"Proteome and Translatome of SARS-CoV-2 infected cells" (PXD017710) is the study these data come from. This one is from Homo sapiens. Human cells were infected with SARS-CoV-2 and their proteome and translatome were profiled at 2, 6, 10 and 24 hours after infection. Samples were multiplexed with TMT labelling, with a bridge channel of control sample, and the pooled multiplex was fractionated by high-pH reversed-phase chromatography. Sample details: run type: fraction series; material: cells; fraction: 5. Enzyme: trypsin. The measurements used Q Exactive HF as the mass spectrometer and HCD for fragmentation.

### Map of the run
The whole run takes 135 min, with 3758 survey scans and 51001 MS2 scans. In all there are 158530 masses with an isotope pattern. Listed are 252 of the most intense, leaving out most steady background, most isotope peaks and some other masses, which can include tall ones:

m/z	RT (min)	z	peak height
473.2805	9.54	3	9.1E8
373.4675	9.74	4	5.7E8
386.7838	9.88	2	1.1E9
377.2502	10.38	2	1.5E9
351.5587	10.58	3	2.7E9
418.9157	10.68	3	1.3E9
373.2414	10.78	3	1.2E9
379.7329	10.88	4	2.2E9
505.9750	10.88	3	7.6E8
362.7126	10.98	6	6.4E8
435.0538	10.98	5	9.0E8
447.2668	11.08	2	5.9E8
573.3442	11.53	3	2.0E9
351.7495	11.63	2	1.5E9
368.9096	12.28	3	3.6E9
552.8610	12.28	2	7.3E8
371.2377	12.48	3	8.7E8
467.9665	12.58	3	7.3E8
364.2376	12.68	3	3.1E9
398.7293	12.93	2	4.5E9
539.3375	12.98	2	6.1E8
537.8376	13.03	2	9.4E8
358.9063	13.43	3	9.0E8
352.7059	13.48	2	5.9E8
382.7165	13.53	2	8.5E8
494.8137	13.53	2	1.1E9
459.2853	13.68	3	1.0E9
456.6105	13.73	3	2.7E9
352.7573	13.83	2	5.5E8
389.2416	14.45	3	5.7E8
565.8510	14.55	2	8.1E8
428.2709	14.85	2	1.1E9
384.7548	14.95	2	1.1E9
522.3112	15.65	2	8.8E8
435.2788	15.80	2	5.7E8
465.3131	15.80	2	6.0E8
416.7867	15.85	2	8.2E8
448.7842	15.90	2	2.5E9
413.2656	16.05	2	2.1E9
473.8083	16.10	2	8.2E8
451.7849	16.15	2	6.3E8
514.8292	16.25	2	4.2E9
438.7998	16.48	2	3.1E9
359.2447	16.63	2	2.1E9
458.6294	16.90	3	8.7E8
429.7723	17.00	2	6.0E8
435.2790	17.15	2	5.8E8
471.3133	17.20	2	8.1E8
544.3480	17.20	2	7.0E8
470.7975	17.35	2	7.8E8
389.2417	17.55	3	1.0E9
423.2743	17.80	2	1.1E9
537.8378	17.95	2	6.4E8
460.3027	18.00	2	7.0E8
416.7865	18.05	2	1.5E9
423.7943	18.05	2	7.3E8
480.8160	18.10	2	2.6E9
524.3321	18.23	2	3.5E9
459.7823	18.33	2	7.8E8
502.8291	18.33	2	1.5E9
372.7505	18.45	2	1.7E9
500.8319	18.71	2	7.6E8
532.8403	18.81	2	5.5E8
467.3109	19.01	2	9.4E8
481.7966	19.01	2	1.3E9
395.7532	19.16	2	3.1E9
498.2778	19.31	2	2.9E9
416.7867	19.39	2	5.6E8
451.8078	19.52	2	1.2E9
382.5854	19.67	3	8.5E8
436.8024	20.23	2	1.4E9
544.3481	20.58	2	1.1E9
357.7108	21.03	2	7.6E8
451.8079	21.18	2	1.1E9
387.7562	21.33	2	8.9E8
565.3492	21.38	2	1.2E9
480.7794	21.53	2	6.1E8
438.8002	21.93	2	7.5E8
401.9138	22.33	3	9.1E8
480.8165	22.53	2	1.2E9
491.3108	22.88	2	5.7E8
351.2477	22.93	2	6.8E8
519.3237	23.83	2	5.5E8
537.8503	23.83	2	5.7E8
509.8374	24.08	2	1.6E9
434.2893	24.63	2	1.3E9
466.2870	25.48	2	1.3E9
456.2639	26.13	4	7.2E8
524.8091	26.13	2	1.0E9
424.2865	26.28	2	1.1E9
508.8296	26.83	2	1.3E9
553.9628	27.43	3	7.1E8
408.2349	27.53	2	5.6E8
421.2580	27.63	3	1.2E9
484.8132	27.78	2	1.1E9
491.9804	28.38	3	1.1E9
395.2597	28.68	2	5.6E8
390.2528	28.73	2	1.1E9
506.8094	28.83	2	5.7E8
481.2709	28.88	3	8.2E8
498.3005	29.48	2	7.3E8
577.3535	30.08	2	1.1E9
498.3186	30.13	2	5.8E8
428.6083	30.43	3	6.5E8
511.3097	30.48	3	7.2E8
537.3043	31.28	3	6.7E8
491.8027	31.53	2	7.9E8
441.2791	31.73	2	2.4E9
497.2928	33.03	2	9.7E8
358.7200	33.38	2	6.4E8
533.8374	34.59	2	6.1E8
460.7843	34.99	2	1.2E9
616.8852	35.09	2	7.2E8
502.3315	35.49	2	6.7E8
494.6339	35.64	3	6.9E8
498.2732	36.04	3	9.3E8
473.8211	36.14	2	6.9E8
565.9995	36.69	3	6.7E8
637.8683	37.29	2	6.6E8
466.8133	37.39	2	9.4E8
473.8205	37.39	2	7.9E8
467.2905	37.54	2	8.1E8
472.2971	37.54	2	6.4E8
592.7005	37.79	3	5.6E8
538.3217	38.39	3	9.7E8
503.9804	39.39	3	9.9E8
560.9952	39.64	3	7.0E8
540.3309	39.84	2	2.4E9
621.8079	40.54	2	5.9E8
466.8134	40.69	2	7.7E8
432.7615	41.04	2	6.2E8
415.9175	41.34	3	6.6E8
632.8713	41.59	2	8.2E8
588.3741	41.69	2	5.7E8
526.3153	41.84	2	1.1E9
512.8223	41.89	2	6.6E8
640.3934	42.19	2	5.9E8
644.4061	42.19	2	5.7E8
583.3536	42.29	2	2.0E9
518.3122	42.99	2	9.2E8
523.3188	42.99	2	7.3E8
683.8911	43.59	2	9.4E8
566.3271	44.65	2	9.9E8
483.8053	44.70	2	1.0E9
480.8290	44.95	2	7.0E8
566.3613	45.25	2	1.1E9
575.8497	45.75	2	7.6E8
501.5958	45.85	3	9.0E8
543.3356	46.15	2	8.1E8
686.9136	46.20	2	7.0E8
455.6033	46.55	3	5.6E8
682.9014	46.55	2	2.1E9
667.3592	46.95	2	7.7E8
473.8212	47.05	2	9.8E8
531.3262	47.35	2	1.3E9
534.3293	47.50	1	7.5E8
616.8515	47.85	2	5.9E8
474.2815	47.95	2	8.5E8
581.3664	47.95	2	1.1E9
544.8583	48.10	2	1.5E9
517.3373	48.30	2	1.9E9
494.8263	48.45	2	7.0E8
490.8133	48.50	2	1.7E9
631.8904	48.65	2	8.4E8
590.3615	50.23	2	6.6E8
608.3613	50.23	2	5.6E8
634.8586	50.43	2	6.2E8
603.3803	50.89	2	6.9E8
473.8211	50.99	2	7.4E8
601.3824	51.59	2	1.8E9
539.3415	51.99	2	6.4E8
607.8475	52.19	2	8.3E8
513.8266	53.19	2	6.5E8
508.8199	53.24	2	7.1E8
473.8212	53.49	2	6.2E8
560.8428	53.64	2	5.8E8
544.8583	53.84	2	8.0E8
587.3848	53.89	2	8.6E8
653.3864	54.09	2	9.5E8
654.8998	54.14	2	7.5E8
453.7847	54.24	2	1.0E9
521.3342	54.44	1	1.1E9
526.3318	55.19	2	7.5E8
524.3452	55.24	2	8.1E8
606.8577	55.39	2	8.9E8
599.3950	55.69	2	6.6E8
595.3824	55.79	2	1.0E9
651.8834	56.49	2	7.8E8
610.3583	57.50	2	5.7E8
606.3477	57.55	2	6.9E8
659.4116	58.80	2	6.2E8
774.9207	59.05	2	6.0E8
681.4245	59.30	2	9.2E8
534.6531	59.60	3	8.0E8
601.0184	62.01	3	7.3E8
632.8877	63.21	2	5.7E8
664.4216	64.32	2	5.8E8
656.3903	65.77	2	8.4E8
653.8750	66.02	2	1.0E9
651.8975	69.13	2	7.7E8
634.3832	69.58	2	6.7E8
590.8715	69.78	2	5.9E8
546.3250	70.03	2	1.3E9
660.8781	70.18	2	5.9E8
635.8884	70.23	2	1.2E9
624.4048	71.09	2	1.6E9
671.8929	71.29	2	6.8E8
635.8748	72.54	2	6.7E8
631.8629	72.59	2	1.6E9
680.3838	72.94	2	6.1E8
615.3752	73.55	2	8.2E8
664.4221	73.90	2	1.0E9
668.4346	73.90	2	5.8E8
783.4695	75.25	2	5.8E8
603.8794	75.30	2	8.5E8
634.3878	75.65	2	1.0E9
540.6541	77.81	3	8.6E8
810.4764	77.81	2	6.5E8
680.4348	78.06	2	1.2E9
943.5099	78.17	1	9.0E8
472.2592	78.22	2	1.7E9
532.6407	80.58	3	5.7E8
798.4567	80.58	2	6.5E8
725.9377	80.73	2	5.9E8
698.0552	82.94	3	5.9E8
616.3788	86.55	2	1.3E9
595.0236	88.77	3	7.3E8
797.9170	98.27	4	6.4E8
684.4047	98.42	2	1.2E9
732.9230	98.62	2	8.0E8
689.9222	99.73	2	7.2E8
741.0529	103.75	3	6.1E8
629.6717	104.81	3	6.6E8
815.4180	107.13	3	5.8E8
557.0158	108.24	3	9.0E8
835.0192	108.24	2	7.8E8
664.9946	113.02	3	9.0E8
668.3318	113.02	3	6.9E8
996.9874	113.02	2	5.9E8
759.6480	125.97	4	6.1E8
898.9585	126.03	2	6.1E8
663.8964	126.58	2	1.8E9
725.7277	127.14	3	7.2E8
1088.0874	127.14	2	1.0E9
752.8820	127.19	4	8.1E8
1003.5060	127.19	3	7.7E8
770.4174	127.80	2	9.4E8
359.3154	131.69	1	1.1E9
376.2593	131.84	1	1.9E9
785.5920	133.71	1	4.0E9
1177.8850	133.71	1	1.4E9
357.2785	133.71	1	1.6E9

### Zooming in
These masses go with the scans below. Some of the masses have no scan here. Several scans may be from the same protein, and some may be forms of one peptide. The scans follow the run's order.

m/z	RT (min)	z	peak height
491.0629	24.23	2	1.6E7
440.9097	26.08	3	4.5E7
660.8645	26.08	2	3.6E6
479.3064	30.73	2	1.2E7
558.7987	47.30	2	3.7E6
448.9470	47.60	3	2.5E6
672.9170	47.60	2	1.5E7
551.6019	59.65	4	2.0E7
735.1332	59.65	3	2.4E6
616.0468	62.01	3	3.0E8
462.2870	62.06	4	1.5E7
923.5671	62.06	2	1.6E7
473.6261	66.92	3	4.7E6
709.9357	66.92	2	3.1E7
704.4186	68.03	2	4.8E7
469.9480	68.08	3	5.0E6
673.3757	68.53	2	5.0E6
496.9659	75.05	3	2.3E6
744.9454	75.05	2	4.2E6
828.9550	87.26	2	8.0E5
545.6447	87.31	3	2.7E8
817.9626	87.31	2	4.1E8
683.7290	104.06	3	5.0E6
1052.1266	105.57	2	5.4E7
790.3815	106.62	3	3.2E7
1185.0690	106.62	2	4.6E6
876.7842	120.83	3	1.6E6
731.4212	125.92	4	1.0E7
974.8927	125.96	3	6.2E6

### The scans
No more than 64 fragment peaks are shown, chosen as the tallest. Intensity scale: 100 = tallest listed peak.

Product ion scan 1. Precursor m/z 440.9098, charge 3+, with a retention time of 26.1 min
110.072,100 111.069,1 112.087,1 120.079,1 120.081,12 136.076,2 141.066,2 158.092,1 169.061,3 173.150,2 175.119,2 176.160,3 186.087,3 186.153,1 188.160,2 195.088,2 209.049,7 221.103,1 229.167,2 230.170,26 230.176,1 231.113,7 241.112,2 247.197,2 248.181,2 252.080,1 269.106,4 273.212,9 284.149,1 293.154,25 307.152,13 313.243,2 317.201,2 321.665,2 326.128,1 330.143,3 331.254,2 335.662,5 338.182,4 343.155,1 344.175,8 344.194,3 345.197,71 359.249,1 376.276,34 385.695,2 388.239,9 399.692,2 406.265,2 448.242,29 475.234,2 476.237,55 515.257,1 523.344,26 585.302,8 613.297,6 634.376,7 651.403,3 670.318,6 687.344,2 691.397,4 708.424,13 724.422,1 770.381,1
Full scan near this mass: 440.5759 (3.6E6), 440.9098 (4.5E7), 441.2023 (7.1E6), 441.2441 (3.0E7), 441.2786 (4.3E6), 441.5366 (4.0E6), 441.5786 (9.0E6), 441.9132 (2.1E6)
Fragment assignments: 376.276 (y1); 523.344 (y2); 651.403 (y3); 708.424 (y4); 345.197 (b1); 476.237 (b2); 613.297 (b3); 307.152 (b3++); 670.318 (b4); 335.662 (b4++); 399.692 (b5++); 359.249 (y1-NH3); 634.376 (y3-NH3); 691.397 (y4-NH3); 317.201 (a1); 448.242 (a2); 585.302 (a3); 158.092 (internal-GQ-CO); 186.087 (internal-GQ); 195.088 (internal-HG); 241.112 (internal-MH-CO); 269.106 (internal-MH); 326.128 (internal-MHG); 110.072 (imm(H)); 120.081 (imm(F)); 230.170 (tag ion)
Proposed peptides:
  (tmt)-DMHGQFK(tmt) - almost certain, 99%

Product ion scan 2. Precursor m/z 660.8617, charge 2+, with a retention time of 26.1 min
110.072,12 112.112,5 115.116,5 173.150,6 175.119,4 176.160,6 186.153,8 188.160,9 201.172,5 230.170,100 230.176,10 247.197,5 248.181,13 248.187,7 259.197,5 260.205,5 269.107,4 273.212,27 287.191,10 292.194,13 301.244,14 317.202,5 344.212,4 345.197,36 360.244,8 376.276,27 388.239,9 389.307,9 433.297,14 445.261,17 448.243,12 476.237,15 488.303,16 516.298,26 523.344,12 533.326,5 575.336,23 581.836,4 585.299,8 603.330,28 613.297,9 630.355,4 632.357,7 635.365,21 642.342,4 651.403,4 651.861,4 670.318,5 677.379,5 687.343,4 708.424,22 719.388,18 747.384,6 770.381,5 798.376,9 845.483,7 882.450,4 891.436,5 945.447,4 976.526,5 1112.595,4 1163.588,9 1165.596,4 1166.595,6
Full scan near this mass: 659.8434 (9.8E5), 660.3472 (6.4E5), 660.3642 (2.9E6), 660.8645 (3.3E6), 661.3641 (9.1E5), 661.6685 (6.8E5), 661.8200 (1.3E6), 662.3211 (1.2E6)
Same neutral mass as scan 1, at another charge and at about the same time. The peaks in common include scan 1's b1, b2, b3, b4, y1, y2, y3 and y4.
Fragment assignments: 376.276 (y1); 523.344 (y2); 651.403 (y3); 708.424 (y4); 845.483 (y5); 976.526 (y6); 345.197 (b1); 476.237 (b2); 613.297 (b3); 670.318 (b4); 798.376 (b5); 945.447 (b6); 317.202 (a1); 448.243 (a2); 585.299 (a3); 770.381 (a5); 651.861 (precursor-H2O++); 110.072 (imm(H)); 230.170 (tag ion)
Proposed peptides:
  (tmt)-DMHGQFK(tmt) - almost certain, 99%

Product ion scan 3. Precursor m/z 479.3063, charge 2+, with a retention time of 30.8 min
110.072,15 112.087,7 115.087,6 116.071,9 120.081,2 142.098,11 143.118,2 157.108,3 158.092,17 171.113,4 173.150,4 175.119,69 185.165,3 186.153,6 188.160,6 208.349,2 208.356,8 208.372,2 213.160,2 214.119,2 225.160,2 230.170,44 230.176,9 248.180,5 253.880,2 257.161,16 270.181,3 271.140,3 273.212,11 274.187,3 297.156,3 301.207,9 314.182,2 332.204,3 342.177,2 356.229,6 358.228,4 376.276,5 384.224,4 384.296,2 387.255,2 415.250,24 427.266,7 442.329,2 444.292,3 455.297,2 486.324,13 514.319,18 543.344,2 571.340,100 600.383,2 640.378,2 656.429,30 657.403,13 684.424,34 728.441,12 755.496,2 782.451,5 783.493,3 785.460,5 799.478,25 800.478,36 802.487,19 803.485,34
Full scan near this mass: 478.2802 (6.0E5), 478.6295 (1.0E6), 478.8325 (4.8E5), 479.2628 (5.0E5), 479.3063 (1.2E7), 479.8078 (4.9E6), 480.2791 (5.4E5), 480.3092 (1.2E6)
Fragment assignments: 175.119 (y1); 274.187 (y2); 444.292 (y4); 600.383 (y6); 657.403 (y7); 301.207 (b1); 358.228 (b2); 415.250 (b3); 514.319 (b4); 571.340 (b5); 684.424 (b6); 783.493 (b7); 157.108 (y1-H2O); 158.092 (y1-NH3); 257.161 (y2-NH3); 427.266 (y4-NH3); 640.378 (y7-NH3); 273.212 (a1); 387.255 (a3); 486.324 (a4); 543.344 (a5); 656.429 (a6); 755.496 (a7); 143.118 (internal-GL-CO); 171.113 (internal-GL); 185.165 (internal-LV-CO); 213.160 (internal-LV); 214.119 (internal-GGV); 270.181 (internal-VGL); 271.140 (internal-GGVG); 112.087 (imm(R-NH3)); 230.170 (tag ion)
Proposed peptides:
  (tmt)-AGGVGLVR - almost certain, 99%

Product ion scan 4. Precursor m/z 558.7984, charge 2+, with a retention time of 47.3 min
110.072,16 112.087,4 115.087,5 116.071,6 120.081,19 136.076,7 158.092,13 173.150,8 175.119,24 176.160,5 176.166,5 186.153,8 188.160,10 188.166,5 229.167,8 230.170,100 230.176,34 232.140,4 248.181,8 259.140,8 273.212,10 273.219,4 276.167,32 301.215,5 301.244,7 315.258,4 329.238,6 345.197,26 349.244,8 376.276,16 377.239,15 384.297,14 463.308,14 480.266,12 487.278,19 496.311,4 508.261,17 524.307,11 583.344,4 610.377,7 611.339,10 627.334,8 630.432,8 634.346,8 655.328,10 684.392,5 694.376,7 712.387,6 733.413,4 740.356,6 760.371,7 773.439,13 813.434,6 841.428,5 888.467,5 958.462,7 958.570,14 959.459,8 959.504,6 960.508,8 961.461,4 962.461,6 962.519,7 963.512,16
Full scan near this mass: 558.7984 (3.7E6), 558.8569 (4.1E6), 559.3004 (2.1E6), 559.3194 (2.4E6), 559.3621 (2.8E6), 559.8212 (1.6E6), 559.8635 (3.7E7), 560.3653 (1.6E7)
Fragment assignments: 175.119 (y1); 276.167 (y2); 740.356 (y6); 377.239 (b1); 524.307 (b2); 611.339 (b3); 712.387 (b4); 841.428 (b5); 158.092 (y1-NH3); 259.140 (y2-NH3); 694.376 (b4-H2O); 349.244 (a1); 496.311 (a2); 583.344 (a3); 684.392 (a4); 813.434 (a5); 112.087 (imm(R-NH3)); 120.081 (imm(F)); 230.170 (tag ion)
Proposed peptides:
  (tmt)-FFSTETR - almost certain, 99%

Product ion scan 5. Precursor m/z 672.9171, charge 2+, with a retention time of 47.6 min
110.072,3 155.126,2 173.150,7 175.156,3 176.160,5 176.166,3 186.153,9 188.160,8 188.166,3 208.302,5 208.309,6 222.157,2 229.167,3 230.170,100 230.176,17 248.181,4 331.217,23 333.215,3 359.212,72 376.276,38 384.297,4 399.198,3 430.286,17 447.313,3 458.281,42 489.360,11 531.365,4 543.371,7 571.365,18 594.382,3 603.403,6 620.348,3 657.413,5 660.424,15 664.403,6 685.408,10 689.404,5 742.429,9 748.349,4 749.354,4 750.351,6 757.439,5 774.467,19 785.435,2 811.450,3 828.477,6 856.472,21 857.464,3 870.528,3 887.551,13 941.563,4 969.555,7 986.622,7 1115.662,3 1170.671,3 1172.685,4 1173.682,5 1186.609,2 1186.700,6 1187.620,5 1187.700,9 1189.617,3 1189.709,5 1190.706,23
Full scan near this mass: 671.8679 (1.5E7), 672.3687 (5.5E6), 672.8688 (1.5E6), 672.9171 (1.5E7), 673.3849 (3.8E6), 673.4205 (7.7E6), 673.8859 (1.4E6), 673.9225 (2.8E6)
Fragment assignments: 376.276 (y1); 489.360 (y2); 603.403 (y3); 660.424 (y4); 774.467 (y5); 887.551 (y6); 986.622 (y7); 359.212 (b1); 458.281 (b2); 571.365 (b3); 685.408 (b4); 742.429 (b5); 856.472 (b6); 969.555 (b7); 757.439 (y5-NH3); 870.528 (y6-NH3); 331.217 (a1); 430.286 (a2); 543.371 (a3); 657.413 (a4); 828.477 (a6); 941.563 (a7); 664.403 (precursor-NH3++); 399.198 (internal-INGN); 230.170 (tag ion)
Proposed peptides:
  (tmt)-EVINGNIK(tmt) - almost certain, 99%

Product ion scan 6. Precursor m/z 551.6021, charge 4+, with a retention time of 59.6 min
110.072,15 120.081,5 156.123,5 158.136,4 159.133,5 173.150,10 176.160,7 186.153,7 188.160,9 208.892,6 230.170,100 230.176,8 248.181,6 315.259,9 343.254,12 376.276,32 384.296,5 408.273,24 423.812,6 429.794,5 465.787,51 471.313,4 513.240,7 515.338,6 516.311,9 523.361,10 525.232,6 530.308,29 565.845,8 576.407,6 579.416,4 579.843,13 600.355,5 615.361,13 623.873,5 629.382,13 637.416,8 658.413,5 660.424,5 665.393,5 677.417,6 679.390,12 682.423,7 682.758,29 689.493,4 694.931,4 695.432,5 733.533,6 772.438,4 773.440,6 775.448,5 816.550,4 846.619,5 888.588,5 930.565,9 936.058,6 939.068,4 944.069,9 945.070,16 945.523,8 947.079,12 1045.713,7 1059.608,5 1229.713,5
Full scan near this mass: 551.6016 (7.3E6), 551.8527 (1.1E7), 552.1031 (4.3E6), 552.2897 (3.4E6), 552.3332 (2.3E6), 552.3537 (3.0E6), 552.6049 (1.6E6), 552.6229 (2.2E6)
Fragment assignments: 376.276 (y1); 733.533 (y2); 846.619 (y3); 423.812 (y3++); 1045.713 (y5); 523.361 (y5++); 637.416 (y7++); 694.931 (y8++); 343.254 (b1); 408.273 (b3++); 930.565 (b4); 465.787 (b4++); 1059.608 (b5); 530.308 (b5++); 579.843 (b6++); 1229.713 (b7); 615.361 (b7++); 679.390 (b8++); 315.259 (a1); 230.170 (tag ion); 695.432 (y8++ M+1)
Proposed peptides:
  (tmt)-LK(tmt)DDEVAQLK(tmt)K(tmt) - almost certain, 99%

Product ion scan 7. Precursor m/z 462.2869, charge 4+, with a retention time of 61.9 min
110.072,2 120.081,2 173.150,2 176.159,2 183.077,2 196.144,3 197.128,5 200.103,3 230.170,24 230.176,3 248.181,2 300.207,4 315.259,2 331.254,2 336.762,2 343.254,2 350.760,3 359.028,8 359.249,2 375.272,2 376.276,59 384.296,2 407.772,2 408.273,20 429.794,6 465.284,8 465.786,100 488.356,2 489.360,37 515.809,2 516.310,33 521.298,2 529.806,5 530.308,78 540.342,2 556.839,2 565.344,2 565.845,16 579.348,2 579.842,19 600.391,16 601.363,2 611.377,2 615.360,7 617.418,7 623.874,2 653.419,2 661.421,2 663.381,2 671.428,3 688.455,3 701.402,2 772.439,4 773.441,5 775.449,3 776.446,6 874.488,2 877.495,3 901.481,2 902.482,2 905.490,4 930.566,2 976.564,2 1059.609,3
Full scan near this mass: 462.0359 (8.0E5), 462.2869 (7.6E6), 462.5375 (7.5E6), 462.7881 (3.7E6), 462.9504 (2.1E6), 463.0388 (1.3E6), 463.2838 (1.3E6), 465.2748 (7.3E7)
Against scan 6, this peptide measures about 357.26 Da lighter. The peaks in common include scan 6's b3++, b4, b4++, b5, b5++, b6++, b7++ and y1. Shifted by that mass: that scan's y3 to 489.360 (y2 here), y5 to 688.455 (y4 here).
Fragment assignments: 376.276 (y1); 489.360 (y2); 617.418 (y3); 688.455 (y4); 343.254 (b1); 350.760 (b2++); 408.273 (b3++); 930.566 (b4); 465.786 (b4++); 1059.609 (b5); 530.308 (b5++); 579.842 (b6++); 615.360 (b7++); 359.249 (y1-NH3); 600.391 (y3-NH3); 671.428 (y4-NH3); 521.298 (b5-H2O++); 315.259 (a1); 200.103 (internal-AQ); 230.170 (tag ion)
Proposed peptides:
  (tmt)-LK(tmt)DDEVAQLK(tmt) - almost certain, 99%

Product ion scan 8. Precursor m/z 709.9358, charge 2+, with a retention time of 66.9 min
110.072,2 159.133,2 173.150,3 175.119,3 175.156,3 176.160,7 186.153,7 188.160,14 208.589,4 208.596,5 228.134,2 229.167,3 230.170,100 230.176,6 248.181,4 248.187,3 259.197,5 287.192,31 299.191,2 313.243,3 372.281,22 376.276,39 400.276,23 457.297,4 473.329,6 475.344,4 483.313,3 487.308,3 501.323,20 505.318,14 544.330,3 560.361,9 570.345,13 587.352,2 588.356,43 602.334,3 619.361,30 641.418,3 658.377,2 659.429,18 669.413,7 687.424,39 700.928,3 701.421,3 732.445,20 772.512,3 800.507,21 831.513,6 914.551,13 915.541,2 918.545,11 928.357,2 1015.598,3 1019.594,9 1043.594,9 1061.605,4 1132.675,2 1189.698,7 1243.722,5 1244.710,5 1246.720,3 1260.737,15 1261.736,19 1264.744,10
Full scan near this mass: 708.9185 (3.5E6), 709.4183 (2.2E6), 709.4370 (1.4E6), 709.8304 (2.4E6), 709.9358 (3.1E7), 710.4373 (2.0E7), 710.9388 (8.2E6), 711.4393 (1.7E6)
Fragment assignments: 376.276 (y1); 505.318 (y2); 619.361 (y3); 732.445 (y4); 831.513 (y5); 918.545 (y6); 1019.594 (y7); 1132.675 (y8); 287.192 (b1); 400.276 (b2); 501.323 (b3); 588.356 (b4); 687.424 (b5); 800.507 (b6); 914.551 (b7); 1043.594 (b8); 487.308 (y2-H2O); 602.334 (y3-NH3); 483.313 (b3-H2O); 570.345 (b4-H2O); 669.413 (b5-H2O); 259.197 (a1); 372.281 (a2); 473.329 (a3); 560.361 (a4); 659.429 (a5); 772.512 (a6); 1015.598 (a8); 700.928 (precursor-H2O++); 701.421 (precursor-NH3++); 228.134 (internal-IN); 230.170 (tag ion)
Proposed peptides:
  (tmt)-GLTSVINQ(deam)K(tmt) - almost certain, 99%

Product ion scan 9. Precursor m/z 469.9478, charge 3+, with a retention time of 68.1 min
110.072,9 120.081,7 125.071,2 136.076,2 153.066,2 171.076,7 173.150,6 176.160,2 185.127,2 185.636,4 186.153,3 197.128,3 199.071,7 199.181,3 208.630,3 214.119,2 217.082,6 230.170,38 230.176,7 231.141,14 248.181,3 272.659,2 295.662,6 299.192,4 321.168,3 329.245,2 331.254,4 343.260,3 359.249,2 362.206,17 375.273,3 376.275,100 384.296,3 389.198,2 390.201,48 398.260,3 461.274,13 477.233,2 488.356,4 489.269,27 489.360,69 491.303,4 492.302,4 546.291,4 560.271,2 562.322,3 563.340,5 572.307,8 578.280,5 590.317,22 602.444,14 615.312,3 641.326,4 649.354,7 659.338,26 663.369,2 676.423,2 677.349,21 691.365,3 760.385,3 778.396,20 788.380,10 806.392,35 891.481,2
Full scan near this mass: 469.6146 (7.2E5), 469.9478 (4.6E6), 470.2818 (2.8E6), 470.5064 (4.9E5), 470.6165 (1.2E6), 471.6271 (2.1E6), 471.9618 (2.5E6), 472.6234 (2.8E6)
Fragment assignments: 376.275 (y1); 489.360 (y2); 602.444 (y3); 390.201 (b1); 489.269 (b2); 590.317 (b3); 677.349 (b4); 806.392 (b5); 359.249 (y1-NH3); 572.307 (b3-H2O); 659.338 (b4-H2O); 788.380 (b5-H2O); 362.206 (a1); 461.274 (a2); 562.322 (a3); 649.354 (a4); 778.396 (a5); 199.071 (internal-SE-H2O); 217.082 (internal-SE); 230.170 (tag ion)
Proposed peptides:
  (tmt)-C(cam)VTSELLK(tmt) - almost certain, 99%

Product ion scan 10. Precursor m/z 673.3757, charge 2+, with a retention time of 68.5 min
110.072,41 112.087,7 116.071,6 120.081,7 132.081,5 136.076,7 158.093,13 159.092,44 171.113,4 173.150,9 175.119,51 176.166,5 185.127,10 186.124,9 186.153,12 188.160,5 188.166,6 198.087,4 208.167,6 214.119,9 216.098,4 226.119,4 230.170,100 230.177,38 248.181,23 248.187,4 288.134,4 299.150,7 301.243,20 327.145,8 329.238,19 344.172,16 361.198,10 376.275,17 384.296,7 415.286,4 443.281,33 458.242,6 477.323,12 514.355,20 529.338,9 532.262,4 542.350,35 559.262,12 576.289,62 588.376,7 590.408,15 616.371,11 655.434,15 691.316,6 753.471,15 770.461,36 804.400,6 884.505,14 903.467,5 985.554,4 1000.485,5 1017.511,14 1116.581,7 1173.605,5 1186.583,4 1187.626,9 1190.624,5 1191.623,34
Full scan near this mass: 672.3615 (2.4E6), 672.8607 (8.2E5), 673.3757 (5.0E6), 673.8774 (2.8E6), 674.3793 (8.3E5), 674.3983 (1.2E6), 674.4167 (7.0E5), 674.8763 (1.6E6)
Fragment assignments: 175.119 (y1); 361.198 (y2); 576.289 (y4); 691.316 (y5); 804.400 (y6); 903.467 (y7); 1017.511 (y8); 329.238 (b1); 443.281 (b2); 542.350 (b3); 655.434 (b4); 770.461 (b5); 884.505 (b6); 985.554 (b7); 158.093 (y1-NH3); 344.172 (y2-NH3); 559.262 (y4-NH3); 1000.485 (y8-NH3); 301.243 (a1); 415.286 (a2); 514.355 (a3); 186.124 (internal-NV-CO); 198.087 (internal-NT-H2O); 214.119 (internal-NV); 216.098 (internal-NT); 288.134 (internal-TW); 112.087 (imm(R-NH3)); 159.092 (imm(W)); 230.170 (tag ion)
Proposed peptides:
  (tmt)-VNVIDNTWR - almost certain, 99%

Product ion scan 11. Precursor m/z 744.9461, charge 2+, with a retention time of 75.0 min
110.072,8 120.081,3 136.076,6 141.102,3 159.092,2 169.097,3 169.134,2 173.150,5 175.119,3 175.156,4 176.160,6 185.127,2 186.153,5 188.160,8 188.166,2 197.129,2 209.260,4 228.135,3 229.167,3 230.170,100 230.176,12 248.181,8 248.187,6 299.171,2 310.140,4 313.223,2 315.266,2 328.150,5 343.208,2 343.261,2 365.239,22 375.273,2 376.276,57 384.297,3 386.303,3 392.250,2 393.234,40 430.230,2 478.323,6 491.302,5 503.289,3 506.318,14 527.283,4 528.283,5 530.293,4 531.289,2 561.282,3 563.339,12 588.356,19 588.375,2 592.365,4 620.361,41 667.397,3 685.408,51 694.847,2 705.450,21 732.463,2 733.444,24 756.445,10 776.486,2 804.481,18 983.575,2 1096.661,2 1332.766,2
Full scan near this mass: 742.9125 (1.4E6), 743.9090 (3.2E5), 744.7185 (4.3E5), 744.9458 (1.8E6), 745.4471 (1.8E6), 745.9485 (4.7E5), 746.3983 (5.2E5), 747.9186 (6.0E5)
Fragment assignments: 376.276 (y1); 491.302 (y2); 588.356 (y3); 685.408 (y4); 756.445 (y5); 983.575 (y8); 1096.661 (y9); 393.234 (b1); 506.318 (b2); 563.339 (b3); 620.361 (b4); 733.444 (b5); 804.481 (b6); 667.397 (y4-H2O); 365.239 (a1); 478.323 (a2); 592.365 (a4); 705.450 (a5); 776.486 (a6); 141.102 (internal-AP-CO); 169.097 (internal-AP); 185.127 (internal-IA); 228.135 (internal-LGG); 299.171 (internal-GGIA); 310.140 (internal-PPD); 136.076 (imm(Y)); 230.170 (tag ion)
Proposed peptides:
  (tmt)-YLGGIAPPDK(tmt) - almost certain, 99%

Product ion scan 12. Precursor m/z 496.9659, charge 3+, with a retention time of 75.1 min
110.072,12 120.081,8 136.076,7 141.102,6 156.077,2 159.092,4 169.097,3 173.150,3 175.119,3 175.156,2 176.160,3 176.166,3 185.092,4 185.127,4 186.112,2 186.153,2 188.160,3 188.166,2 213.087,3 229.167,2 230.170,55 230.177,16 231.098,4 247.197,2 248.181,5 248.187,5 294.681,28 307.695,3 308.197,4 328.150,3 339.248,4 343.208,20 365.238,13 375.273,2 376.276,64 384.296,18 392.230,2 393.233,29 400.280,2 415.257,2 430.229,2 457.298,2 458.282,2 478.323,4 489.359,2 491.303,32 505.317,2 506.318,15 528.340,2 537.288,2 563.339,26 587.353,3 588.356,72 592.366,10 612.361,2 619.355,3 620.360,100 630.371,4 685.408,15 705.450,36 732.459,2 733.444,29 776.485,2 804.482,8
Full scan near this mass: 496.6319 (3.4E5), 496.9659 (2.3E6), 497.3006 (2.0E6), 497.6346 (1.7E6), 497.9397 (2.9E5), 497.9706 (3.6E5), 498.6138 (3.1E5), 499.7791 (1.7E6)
Same neutral mass as scan 11, in a different charge state and at about the same time. The peaks in common include that scan's b3, b4, b5, b6, y1, y2, y3 and y4.
Fragment assignments: 376.276 (y1); 491.303 (y2); 588.356 (y3); 294.681 (y3++); 685.408 (y4); 343.208 (y4++); 393.233 (b1); 506.318 (b2); 563.339 (b3); 620.360 (b4); 733.444 (b5); 804.482 (b6); 365.238 (a1); 478.323 (a2); 592.366 (a4); 705.450 (a5); 776.485 (a6); 141.102 (internal-AP-CO); 169.097 (internal-AP); 185.092 (internal-PD-CO); 185.127 (internal-IA); 213.087 (internal-PD); 136.076 (imm(Y)); 230.170 (tag ion)
Proposed peptides:
  (tmt)-YLGGIAPPDK(tmt) - almost certain, 99%

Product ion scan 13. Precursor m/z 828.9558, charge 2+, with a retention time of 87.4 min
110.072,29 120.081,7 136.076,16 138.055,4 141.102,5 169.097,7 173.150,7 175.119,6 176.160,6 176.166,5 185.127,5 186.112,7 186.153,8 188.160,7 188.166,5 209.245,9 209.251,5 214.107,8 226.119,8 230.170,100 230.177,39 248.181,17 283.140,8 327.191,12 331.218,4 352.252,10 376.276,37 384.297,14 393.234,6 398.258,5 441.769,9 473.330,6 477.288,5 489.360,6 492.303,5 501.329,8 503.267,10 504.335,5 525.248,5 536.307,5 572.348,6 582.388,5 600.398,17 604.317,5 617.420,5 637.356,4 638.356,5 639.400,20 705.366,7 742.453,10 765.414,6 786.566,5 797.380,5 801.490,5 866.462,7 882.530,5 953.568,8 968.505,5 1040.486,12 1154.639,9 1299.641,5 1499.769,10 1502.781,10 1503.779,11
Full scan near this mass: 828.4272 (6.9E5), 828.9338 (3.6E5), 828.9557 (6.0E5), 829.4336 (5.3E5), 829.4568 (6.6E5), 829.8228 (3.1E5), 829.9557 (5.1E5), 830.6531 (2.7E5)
Fragment assignments: 376.276 (y1); 504.335 (y2); 617.420 (y3); 1154.639 (y7); 503.267 (b3); 604.317 (b4); 1040.486 (b7); 600.398 (y3-NH3); 230.170 (tag ion)
Proposed peptides:
  (tmt)-SADTLWDIQK(tmt) with a sodium ion in place of a proton (+21.982 Da); the site is not settled - highly likely, 90%

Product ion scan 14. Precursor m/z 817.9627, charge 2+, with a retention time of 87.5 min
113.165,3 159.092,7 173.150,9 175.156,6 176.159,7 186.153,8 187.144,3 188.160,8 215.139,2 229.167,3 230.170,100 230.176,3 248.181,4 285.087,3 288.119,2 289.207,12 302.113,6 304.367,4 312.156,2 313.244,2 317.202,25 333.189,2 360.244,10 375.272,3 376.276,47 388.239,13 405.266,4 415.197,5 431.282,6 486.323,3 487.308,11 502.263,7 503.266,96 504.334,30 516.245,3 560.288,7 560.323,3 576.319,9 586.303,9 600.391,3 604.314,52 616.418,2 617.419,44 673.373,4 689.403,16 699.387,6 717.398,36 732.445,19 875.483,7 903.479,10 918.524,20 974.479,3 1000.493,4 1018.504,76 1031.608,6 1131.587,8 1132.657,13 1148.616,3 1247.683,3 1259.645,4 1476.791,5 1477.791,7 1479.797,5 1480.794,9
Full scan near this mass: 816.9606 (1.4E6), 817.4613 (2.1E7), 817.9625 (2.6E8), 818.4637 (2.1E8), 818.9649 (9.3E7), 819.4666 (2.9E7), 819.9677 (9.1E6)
Relative to scan 13, the neutral mass is about 21.99 Da lighter. The peaks in common include scan 13's b3, b4, y1, y2 and y3. Moved by the same mass: scan 13's b7 to 1018.504, y7 to 1132.657.
Fragment assignments: 376.276 (y1); 504.334 (y2); 617.419 (y3); 732.445 (y4); 918.524 (y5); 1031.608 (y6); 1132.657 (y7); 1247.683 (y8); 317.202 (b1); 388.239 (b2); 503.266 (b3); 604.314 (b4); 717.398 (b5); 903.479 (b6); 1018.504 (b7); 1131.587 (b8); 1259.645 (b9); 486.323 (y2-H2O); 487.308 (y2-NH3); 600.391 (y3-NH3); 586.303 (b4-H2O); 699.387 (b5-H2O); 1000.493 (b7-H2O); 289.207 (a1); 360.244 (a2); 576.319 (a4); 689.403 (a5); 875.483 (a6); 187.144 (internal-TL-CO); 215.139 (internal-TL); 288.119 (internal-ADT); 302.113 (internal-WD); 415.197 (internal-LWD); 516.245 (internal-DTLW); 159.092 (imm(W)); 230.170 (tag ion)
Proposed peptides:
  (tmt)-SADTLWDIQK(tmt) - almost certain, 99%

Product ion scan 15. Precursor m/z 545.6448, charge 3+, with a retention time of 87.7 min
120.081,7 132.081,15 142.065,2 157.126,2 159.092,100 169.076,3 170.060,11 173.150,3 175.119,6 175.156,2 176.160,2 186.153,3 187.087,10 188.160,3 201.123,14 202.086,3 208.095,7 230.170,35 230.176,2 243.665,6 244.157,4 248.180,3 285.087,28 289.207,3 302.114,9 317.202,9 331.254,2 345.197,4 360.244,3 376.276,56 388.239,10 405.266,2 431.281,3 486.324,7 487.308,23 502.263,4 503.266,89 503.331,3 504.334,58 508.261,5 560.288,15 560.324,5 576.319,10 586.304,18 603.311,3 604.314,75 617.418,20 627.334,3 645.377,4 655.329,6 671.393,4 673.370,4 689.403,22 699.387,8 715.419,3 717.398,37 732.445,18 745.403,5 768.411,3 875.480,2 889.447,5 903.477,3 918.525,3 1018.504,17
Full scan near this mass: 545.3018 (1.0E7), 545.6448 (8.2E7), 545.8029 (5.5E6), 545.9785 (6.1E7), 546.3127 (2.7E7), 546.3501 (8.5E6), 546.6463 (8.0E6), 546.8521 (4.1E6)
The same neutral mass as scan 14, in a different charge state and at about the same time. Recurring here: that scan's b5, b6, b7, y1, y2, y3, y4 and y5.
Fragment assignments: 376.276 (y1); 504.334 (y2); 617.418 (y3); 732.445 (y4); 918.525 (y5); 317.202 (b1); 388.239 (b2); 503.266 (b3); 604.314 (b4); 717.398 (b5); 903.477 (b6); 1018.504 (b7); 486.324 (y2-H2O); 487.308 (y2-NH3); 244.157 (y2-NH3++); 715.419 (y4-NH3); 586.304 (b4-H2O); 699.387 (b5-H2O); 289.207 (a1); 360.244 (a2); 576.319 (a4); 689.403 (a5); 875.480 (a6); 302.114 (internal-WD); 159.092 (imm(W)); 230.170 (tag ion)
Proposed peptides:
  (tmt)-SADTLWDIQK(tmt) - almost certain, 99%

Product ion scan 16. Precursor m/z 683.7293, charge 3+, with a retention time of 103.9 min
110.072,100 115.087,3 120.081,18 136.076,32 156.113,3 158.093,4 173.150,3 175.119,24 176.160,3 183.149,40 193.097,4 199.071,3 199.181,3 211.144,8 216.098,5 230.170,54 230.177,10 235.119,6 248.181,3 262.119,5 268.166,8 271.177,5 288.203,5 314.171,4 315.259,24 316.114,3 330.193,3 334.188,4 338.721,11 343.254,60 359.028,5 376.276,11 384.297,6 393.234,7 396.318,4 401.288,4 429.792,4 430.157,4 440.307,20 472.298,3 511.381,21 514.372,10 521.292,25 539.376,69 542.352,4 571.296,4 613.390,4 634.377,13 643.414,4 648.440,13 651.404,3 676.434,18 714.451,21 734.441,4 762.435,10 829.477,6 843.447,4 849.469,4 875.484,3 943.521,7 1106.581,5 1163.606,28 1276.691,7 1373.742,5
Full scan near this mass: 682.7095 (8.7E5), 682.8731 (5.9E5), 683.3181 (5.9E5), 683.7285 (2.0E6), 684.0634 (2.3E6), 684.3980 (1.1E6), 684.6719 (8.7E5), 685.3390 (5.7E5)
Fragment assignments: 175.119 (y1); 288.203 (y2); 401.288 (y3); 514.372 (y4); 643.414 (y5); 714.451 (y6); 829.477 (y7); 943.521 (y8); 1106.581 (y9); 1163.606 (y10); 1276.691 (y11); 1373.742 (y12); 343.254 (b1); 440.307 (b2); 539.376 (b3); 676.434 (b4); 338.721 (b4++); 472.298 (b7++); 158.093 (y1-NH3); 271.177 (y2-NH3); 315.259 (a1); 511.381 (a3); 648.440 (a4); 183.149 (internal-PI-CO); 211.144 (internal-PI); 235.119 (internal-HP); 268.166 (internal-PIG); 314.171 (internal-AEI); 316.114 (internal-DAE); 334.188 (internal-PVH); 430.157 (internal-NDAE); 110.072 (imm(H)); 136.076 (imm(Y)); 230.170 (tag ion)
Proposed peptides:
  (tmt)-IPVHPIGYNDAEILLR - almost certain, 99%

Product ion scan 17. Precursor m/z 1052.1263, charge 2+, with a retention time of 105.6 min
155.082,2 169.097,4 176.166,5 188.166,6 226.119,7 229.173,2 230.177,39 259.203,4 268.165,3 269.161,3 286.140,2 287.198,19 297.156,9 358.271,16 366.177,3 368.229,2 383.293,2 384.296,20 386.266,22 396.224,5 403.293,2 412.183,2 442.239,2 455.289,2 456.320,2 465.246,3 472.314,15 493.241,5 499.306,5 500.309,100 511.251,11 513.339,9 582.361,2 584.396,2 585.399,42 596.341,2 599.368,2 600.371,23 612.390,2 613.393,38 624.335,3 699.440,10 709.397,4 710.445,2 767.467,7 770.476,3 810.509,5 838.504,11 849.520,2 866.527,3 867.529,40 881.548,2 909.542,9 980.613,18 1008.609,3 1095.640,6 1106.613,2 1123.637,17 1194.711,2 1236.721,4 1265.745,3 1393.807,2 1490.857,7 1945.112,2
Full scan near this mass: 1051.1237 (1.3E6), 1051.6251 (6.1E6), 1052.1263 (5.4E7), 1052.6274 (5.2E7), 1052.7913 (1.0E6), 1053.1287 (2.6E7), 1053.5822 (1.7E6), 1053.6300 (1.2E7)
Fragment assignments: no assignments
Proposed peptides: no peptide assigned

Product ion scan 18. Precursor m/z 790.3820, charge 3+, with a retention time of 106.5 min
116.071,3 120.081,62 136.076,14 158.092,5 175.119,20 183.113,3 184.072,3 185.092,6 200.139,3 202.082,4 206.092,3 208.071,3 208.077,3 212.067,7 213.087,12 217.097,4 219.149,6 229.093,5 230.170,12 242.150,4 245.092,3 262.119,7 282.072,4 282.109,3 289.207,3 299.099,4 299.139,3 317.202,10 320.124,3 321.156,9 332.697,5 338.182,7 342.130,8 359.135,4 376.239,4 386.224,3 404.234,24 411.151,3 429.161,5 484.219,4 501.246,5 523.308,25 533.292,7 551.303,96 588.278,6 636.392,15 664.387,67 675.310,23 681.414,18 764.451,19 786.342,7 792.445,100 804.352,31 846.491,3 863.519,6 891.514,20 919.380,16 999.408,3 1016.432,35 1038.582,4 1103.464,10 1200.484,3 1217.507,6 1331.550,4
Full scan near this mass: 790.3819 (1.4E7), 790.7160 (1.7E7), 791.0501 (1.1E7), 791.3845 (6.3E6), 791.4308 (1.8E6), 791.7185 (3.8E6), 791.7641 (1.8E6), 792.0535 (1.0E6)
Fragment assignments: 175.119 (y1); 338.182 (y2); 501.246 (y3); 588.278 (y4); 675.310 (y5); 804.352 (y6); 919.380 (y7); 1016.432 (y8); 1103.464 (y9); 1217.507 (y10); 1331.550 (y11); 317.202 (b1); 404.234 (b2); 551.303 (b3); 664.387 (b4); 792.445 (b5); 891.514 (b6); 1038.582 (b7); 158.092 (y1-NH3); 321.156 (y2-NH3); 484.219 (y3-NH3); 786.342 (y6-H2O); 999.408 (y8-NH3); 1200.484 (y10-NH3); 386.224 (b2-H2O); 533.292 (b3-H2O); 289.207 (a1); 376.239 (a2); 523.308 (a3); 636.392 (a4); 764.451 (a5); 863.519 (a6); 184.072 (internal-NS-H2O); 185.092 (internal-SP); 202.082 (internal-NS); 213.087 (internal-PD); 229.093 (internal-NN); 242.150 (internal-LQ); 262.119 (internal-FN); 342.130 (internal-PDE); 429.161 (internal-SPDE); 120.081 (imm(F)); 136.076 (imm(Y)); 230.170 (tag ion)
Proposed peptides:
  (tmt)-SSFLQVFNNSPDESSYYR - almost certain, 99%

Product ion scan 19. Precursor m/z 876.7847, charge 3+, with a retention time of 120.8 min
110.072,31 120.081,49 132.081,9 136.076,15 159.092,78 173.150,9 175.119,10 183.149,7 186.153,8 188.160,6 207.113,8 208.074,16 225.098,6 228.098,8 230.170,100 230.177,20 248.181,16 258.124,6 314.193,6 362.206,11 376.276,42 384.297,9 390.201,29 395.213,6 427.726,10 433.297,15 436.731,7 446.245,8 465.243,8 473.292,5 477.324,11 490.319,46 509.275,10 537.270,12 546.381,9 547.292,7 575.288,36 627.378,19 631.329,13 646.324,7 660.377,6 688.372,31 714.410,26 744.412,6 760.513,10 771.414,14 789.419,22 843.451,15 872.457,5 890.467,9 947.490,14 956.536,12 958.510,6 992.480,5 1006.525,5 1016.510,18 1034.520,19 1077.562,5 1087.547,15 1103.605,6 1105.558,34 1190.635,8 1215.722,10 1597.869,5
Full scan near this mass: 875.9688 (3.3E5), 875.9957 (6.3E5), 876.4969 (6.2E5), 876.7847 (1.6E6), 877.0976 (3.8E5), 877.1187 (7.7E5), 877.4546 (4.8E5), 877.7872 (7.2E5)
Fragment assignments: 376.276 (y1); 490.319 (y2); 627.378 (y3); 314.193 (y3++); 714.410 (y4); 843.451 (y5); 956.536 (y6); 1103.605 (y7); 1190.635 (y8); 446.245 (b2); 575.288 (b3); 688.372 (b4); 789.419 (b5); 890.467 (b6); 947.490 (b7); 1034.520 (b8); 1105.558 (b9); 473.292 (y2-NH3); 771.414 (b5-H2O); 872.457 (b6-H2O); 1016.510 (b8-H2O); 1087.547 (b9-H2O); 547.292 (a3); 660.377 (a4); 1006.525 (a8); 1077.562 (a9); 225.098 (internal-SH); 258.124 (internal-AW); 390.201 (internal-FLE); 110.072 (imm(H)); 120.081 (imm(F)); 159.092 (imm(W)); 230.170 (tag ion)
Proposed peptides:
  (tmt)-SEEITTGSAWFSFLESHNK(tmt) - almost certain, 99%

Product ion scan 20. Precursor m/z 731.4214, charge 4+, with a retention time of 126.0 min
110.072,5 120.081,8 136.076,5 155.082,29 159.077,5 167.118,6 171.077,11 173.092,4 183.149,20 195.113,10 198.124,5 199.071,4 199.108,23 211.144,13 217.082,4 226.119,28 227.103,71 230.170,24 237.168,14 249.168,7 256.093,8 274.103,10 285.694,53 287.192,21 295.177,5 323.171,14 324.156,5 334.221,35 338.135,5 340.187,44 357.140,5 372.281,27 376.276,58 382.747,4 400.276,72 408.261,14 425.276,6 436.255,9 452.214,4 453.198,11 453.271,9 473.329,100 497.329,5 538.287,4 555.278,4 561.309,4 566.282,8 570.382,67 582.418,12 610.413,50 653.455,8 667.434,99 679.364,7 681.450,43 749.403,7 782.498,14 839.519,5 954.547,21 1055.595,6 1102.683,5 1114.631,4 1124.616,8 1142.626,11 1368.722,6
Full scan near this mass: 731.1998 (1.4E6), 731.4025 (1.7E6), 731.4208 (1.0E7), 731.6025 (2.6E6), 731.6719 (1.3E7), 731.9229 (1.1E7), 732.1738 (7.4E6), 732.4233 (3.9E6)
Fragment assignments: 376.276 (y1); 473.329 (y2); 237.168 (y2++); 570.382 (y3); 285.694 (y3++); 667.434 (y4); 334.221 (y4++); 1102.683 (y9); 287.192 (b1); 400.276 (b2); 497.329 (b3); 610.413 (b4); 681.450 (b5); 782.498 (b6); 839.519 (b7); 954.547 (b8); 1055.595 (b9); 1142.626 (b10); 1368.722 (b12); 1124.616 (b10-H2O); 372.281 (a2); 582.418 (a4); 653.455 (a5); 1114.631 (a10); 155.082 (internal-PG); 159.077 (internal-TG); 167.118 (internal-PP-CO); 173.092 (internal-AT); 183.149 (internal-IP-CO); 195.113 (internal-PP); 199.071 (internal-DT-H2O); 199.108 (internal-PE-CO); 211.144 (internal-IP); 217.082 (internal-DT); 226.119 (internal-PGA); 227.103 (internal-PE); 256.093 (internal-TGD-H2O); 274.103 (internal-TGD); 323.171 (internal-PGAP); 324.156 (internal-PEP); 340.187 (internal-PEL); 436.255 (internal-PGAPL); 453.198 (internal-PEPE); 453.271 (internal-PELL); 555.278 (internal-PLATGD); 566.282 (internal-PEPEL); 679.364 (internal-PEPELL); 230.170 (tag ion)
Proposed peptides:
  (tmt)-GIPLATGDTSPEPELLPGAPLPPPK(tmt) - almost certain, 99%

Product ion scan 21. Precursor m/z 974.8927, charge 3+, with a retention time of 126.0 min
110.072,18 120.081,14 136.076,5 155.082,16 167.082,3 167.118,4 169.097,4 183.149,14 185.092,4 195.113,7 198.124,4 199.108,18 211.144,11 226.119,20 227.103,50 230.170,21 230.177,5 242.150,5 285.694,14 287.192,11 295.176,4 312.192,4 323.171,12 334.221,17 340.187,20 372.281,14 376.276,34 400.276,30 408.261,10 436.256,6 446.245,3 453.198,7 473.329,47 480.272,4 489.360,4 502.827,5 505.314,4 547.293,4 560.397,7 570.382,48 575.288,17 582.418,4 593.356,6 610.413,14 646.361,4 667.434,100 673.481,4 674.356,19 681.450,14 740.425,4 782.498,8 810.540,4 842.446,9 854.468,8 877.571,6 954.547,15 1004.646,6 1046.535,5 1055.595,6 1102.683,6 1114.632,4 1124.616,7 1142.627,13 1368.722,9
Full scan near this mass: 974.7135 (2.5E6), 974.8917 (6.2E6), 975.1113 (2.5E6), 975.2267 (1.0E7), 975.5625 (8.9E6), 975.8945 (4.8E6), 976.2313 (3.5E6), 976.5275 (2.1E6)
Same neutral mass as scan 20, at another charge and at about the same time. Shared peaks include scan 20's b12, y1, y2, y3, y3++, y4, y4++ and y9.
Fragment assignments: 376.276 (y1); 473.329 (y2); 570.382 (y3); 285.694 (y3++); 667.434 (y4); 334.221 (y4++); 877.571 (y6); 1102.683 (y9); 287.192 (b1); 400.276 (b2); 610.413 (b4); 681.450 (b5); 782.498 (b6); 954.547 (b8); 1055.595 (b9); 1142.627 (b10); 1368.722 (b12); 1124.616 (b10-H2O); 372.281 (a2); 582.418 (a4); 1114.632 (a10); 155.082 (internal-PG); 167.082 (internal-SP-H2O); 167.118 (internal-PP-CO); 169.097 (internal-AP); 183.149 (internal-IP-CO); 185.092 (internal-SP); 195.113 (internal-PP); 199.108 (internal-PE-CO); 211.144 (internal-IP); 226.119 (internal-PGA); 227.103 (internal-PE); 323.171 (internal-PGAP); 340.187 (internal-PEL); 436.256 (internal-PGAPL); 453.198 (internal-PEPE); 230.170 (tag ion)
Proposed peptides:
  (tmt)-GIPLATGDTSPEPELLPGAPLPPPK(tmt) - almost certain, 99%

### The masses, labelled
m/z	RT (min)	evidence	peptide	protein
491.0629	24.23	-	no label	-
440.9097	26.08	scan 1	(tmt)-DMHGQFK(tmt)	SEC23A
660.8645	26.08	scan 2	(tmt)-DMHGQFK(tmt)	SEC23A
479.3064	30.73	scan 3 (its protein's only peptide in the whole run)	(tmt)-AGGVGLVR	C8orf82 (rests on one peptide)
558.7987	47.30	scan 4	(tmt)-FFSTETR	PAFAH2
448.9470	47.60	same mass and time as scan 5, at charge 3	(tmt)-EVINGNIK(tmt)	EIF3G
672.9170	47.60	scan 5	(tmt)-EVINGNIK(tmt)	EIF3G
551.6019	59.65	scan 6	(tmt)-LK(tmt)DDEVAQLK(tmt)K(tmt)	LDHB
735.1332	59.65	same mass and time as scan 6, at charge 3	(tmt)-LK(tmt)DDEVAQLK(tmt)K(tmt)	LDHB
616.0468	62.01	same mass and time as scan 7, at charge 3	(tmt)-LK(tmt)DDEVAQLK(tmt)	LDHB
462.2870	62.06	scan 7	(tmt)-LK(tmt)DDEVAQLK(tmt)	LDHB
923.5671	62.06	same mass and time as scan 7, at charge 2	(tmt)-LK(tmt)DDEVAQLK(tmt)	LDHB
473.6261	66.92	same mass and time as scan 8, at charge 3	(tmt)-GLTSVINQ(deam)K(tmt)	LDHB
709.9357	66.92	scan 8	(tmt)-GLTSVINQ(deam)K(tmt)	LDHB
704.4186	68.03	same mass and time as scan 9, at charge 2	(tmt)-C(cam)VTSELLK(tmt)	EIF3G
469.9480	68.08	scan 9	(tmt)-C(cam)VTSELLK(tmt)	EIF3G
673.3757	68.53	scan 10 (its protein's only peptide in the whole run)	(tmt)-VNVIDNTWR	MTX3 (rests on one peptide)
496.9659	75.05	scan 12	(tmt)-YLGGIAPPDK(tmt)	NAALAD2
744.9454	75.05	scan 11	(tmt)-YLGGIAPPDK(tmt)	NAALAD2
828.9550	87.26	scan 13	(tmt)-SADTLWDIQK(tmt), carrying a sodium ion in place of a proton (+21.982 Da) at an undetermined site	LDHB
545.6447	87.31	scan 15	(tmt)-SADTLWDIQK(tmt)	LDHB
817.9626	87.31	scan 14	(tmt)-SADTLWDIQK(tmt)	LDHB
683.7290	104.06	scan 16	(tmt)-IPVHPIGYNDAEILLR	NAALAD2
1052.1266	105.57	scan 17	no label	-
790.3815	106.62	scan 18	(tmt)-SSFLQVFNNSPDESSYYR	SEC23A
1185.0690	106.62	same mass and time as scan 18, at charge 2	(tmt)-SSFLQVFNNSPDESSYYR	SEC23A
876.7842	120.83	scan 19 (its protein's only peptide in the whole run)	(tmt)-SEEITTGSAWFSFLESHNK(tmt)	PEA15 (rests on one peptide)
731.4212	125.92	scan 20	(tmt)-GIPLATGDTSPEPELLPGAPLPPPK(tmt)	EIF3G
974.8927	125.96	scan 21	(tmt)-GIPLATGDTSPEPELLPGAPLPPPK(tmt)	EIF3G

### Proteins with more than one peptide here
- Scans 1, 2 and 18: 2 peptides of Protein transport protein Sec23A (SEC23A, Q15436). These scans cover residues 393-399 and 587-604 of its 765 residues.
- Scans 5, 9, 20 and 21: 3 peptides of Eukaryotic translation initiation factor 3 subunit G (EIF3G, O75821). These scans cover residues 25-65 of its 320 residues.
- Scans 6, 7, 8, 13, 14 and 15: 4 peptides of L-lactate dehydrogenase B chain (LDHB, P07195). These scans cover residues 300-329 of its 334 residues.
- Scans 11, 12 and 16: 2 peptides of N-acetylated-alpha-linked acidic dipeptidase 2 (NAALAD2, Q9Y3Q0). These scans cover residues 282-307 of its 740 residues.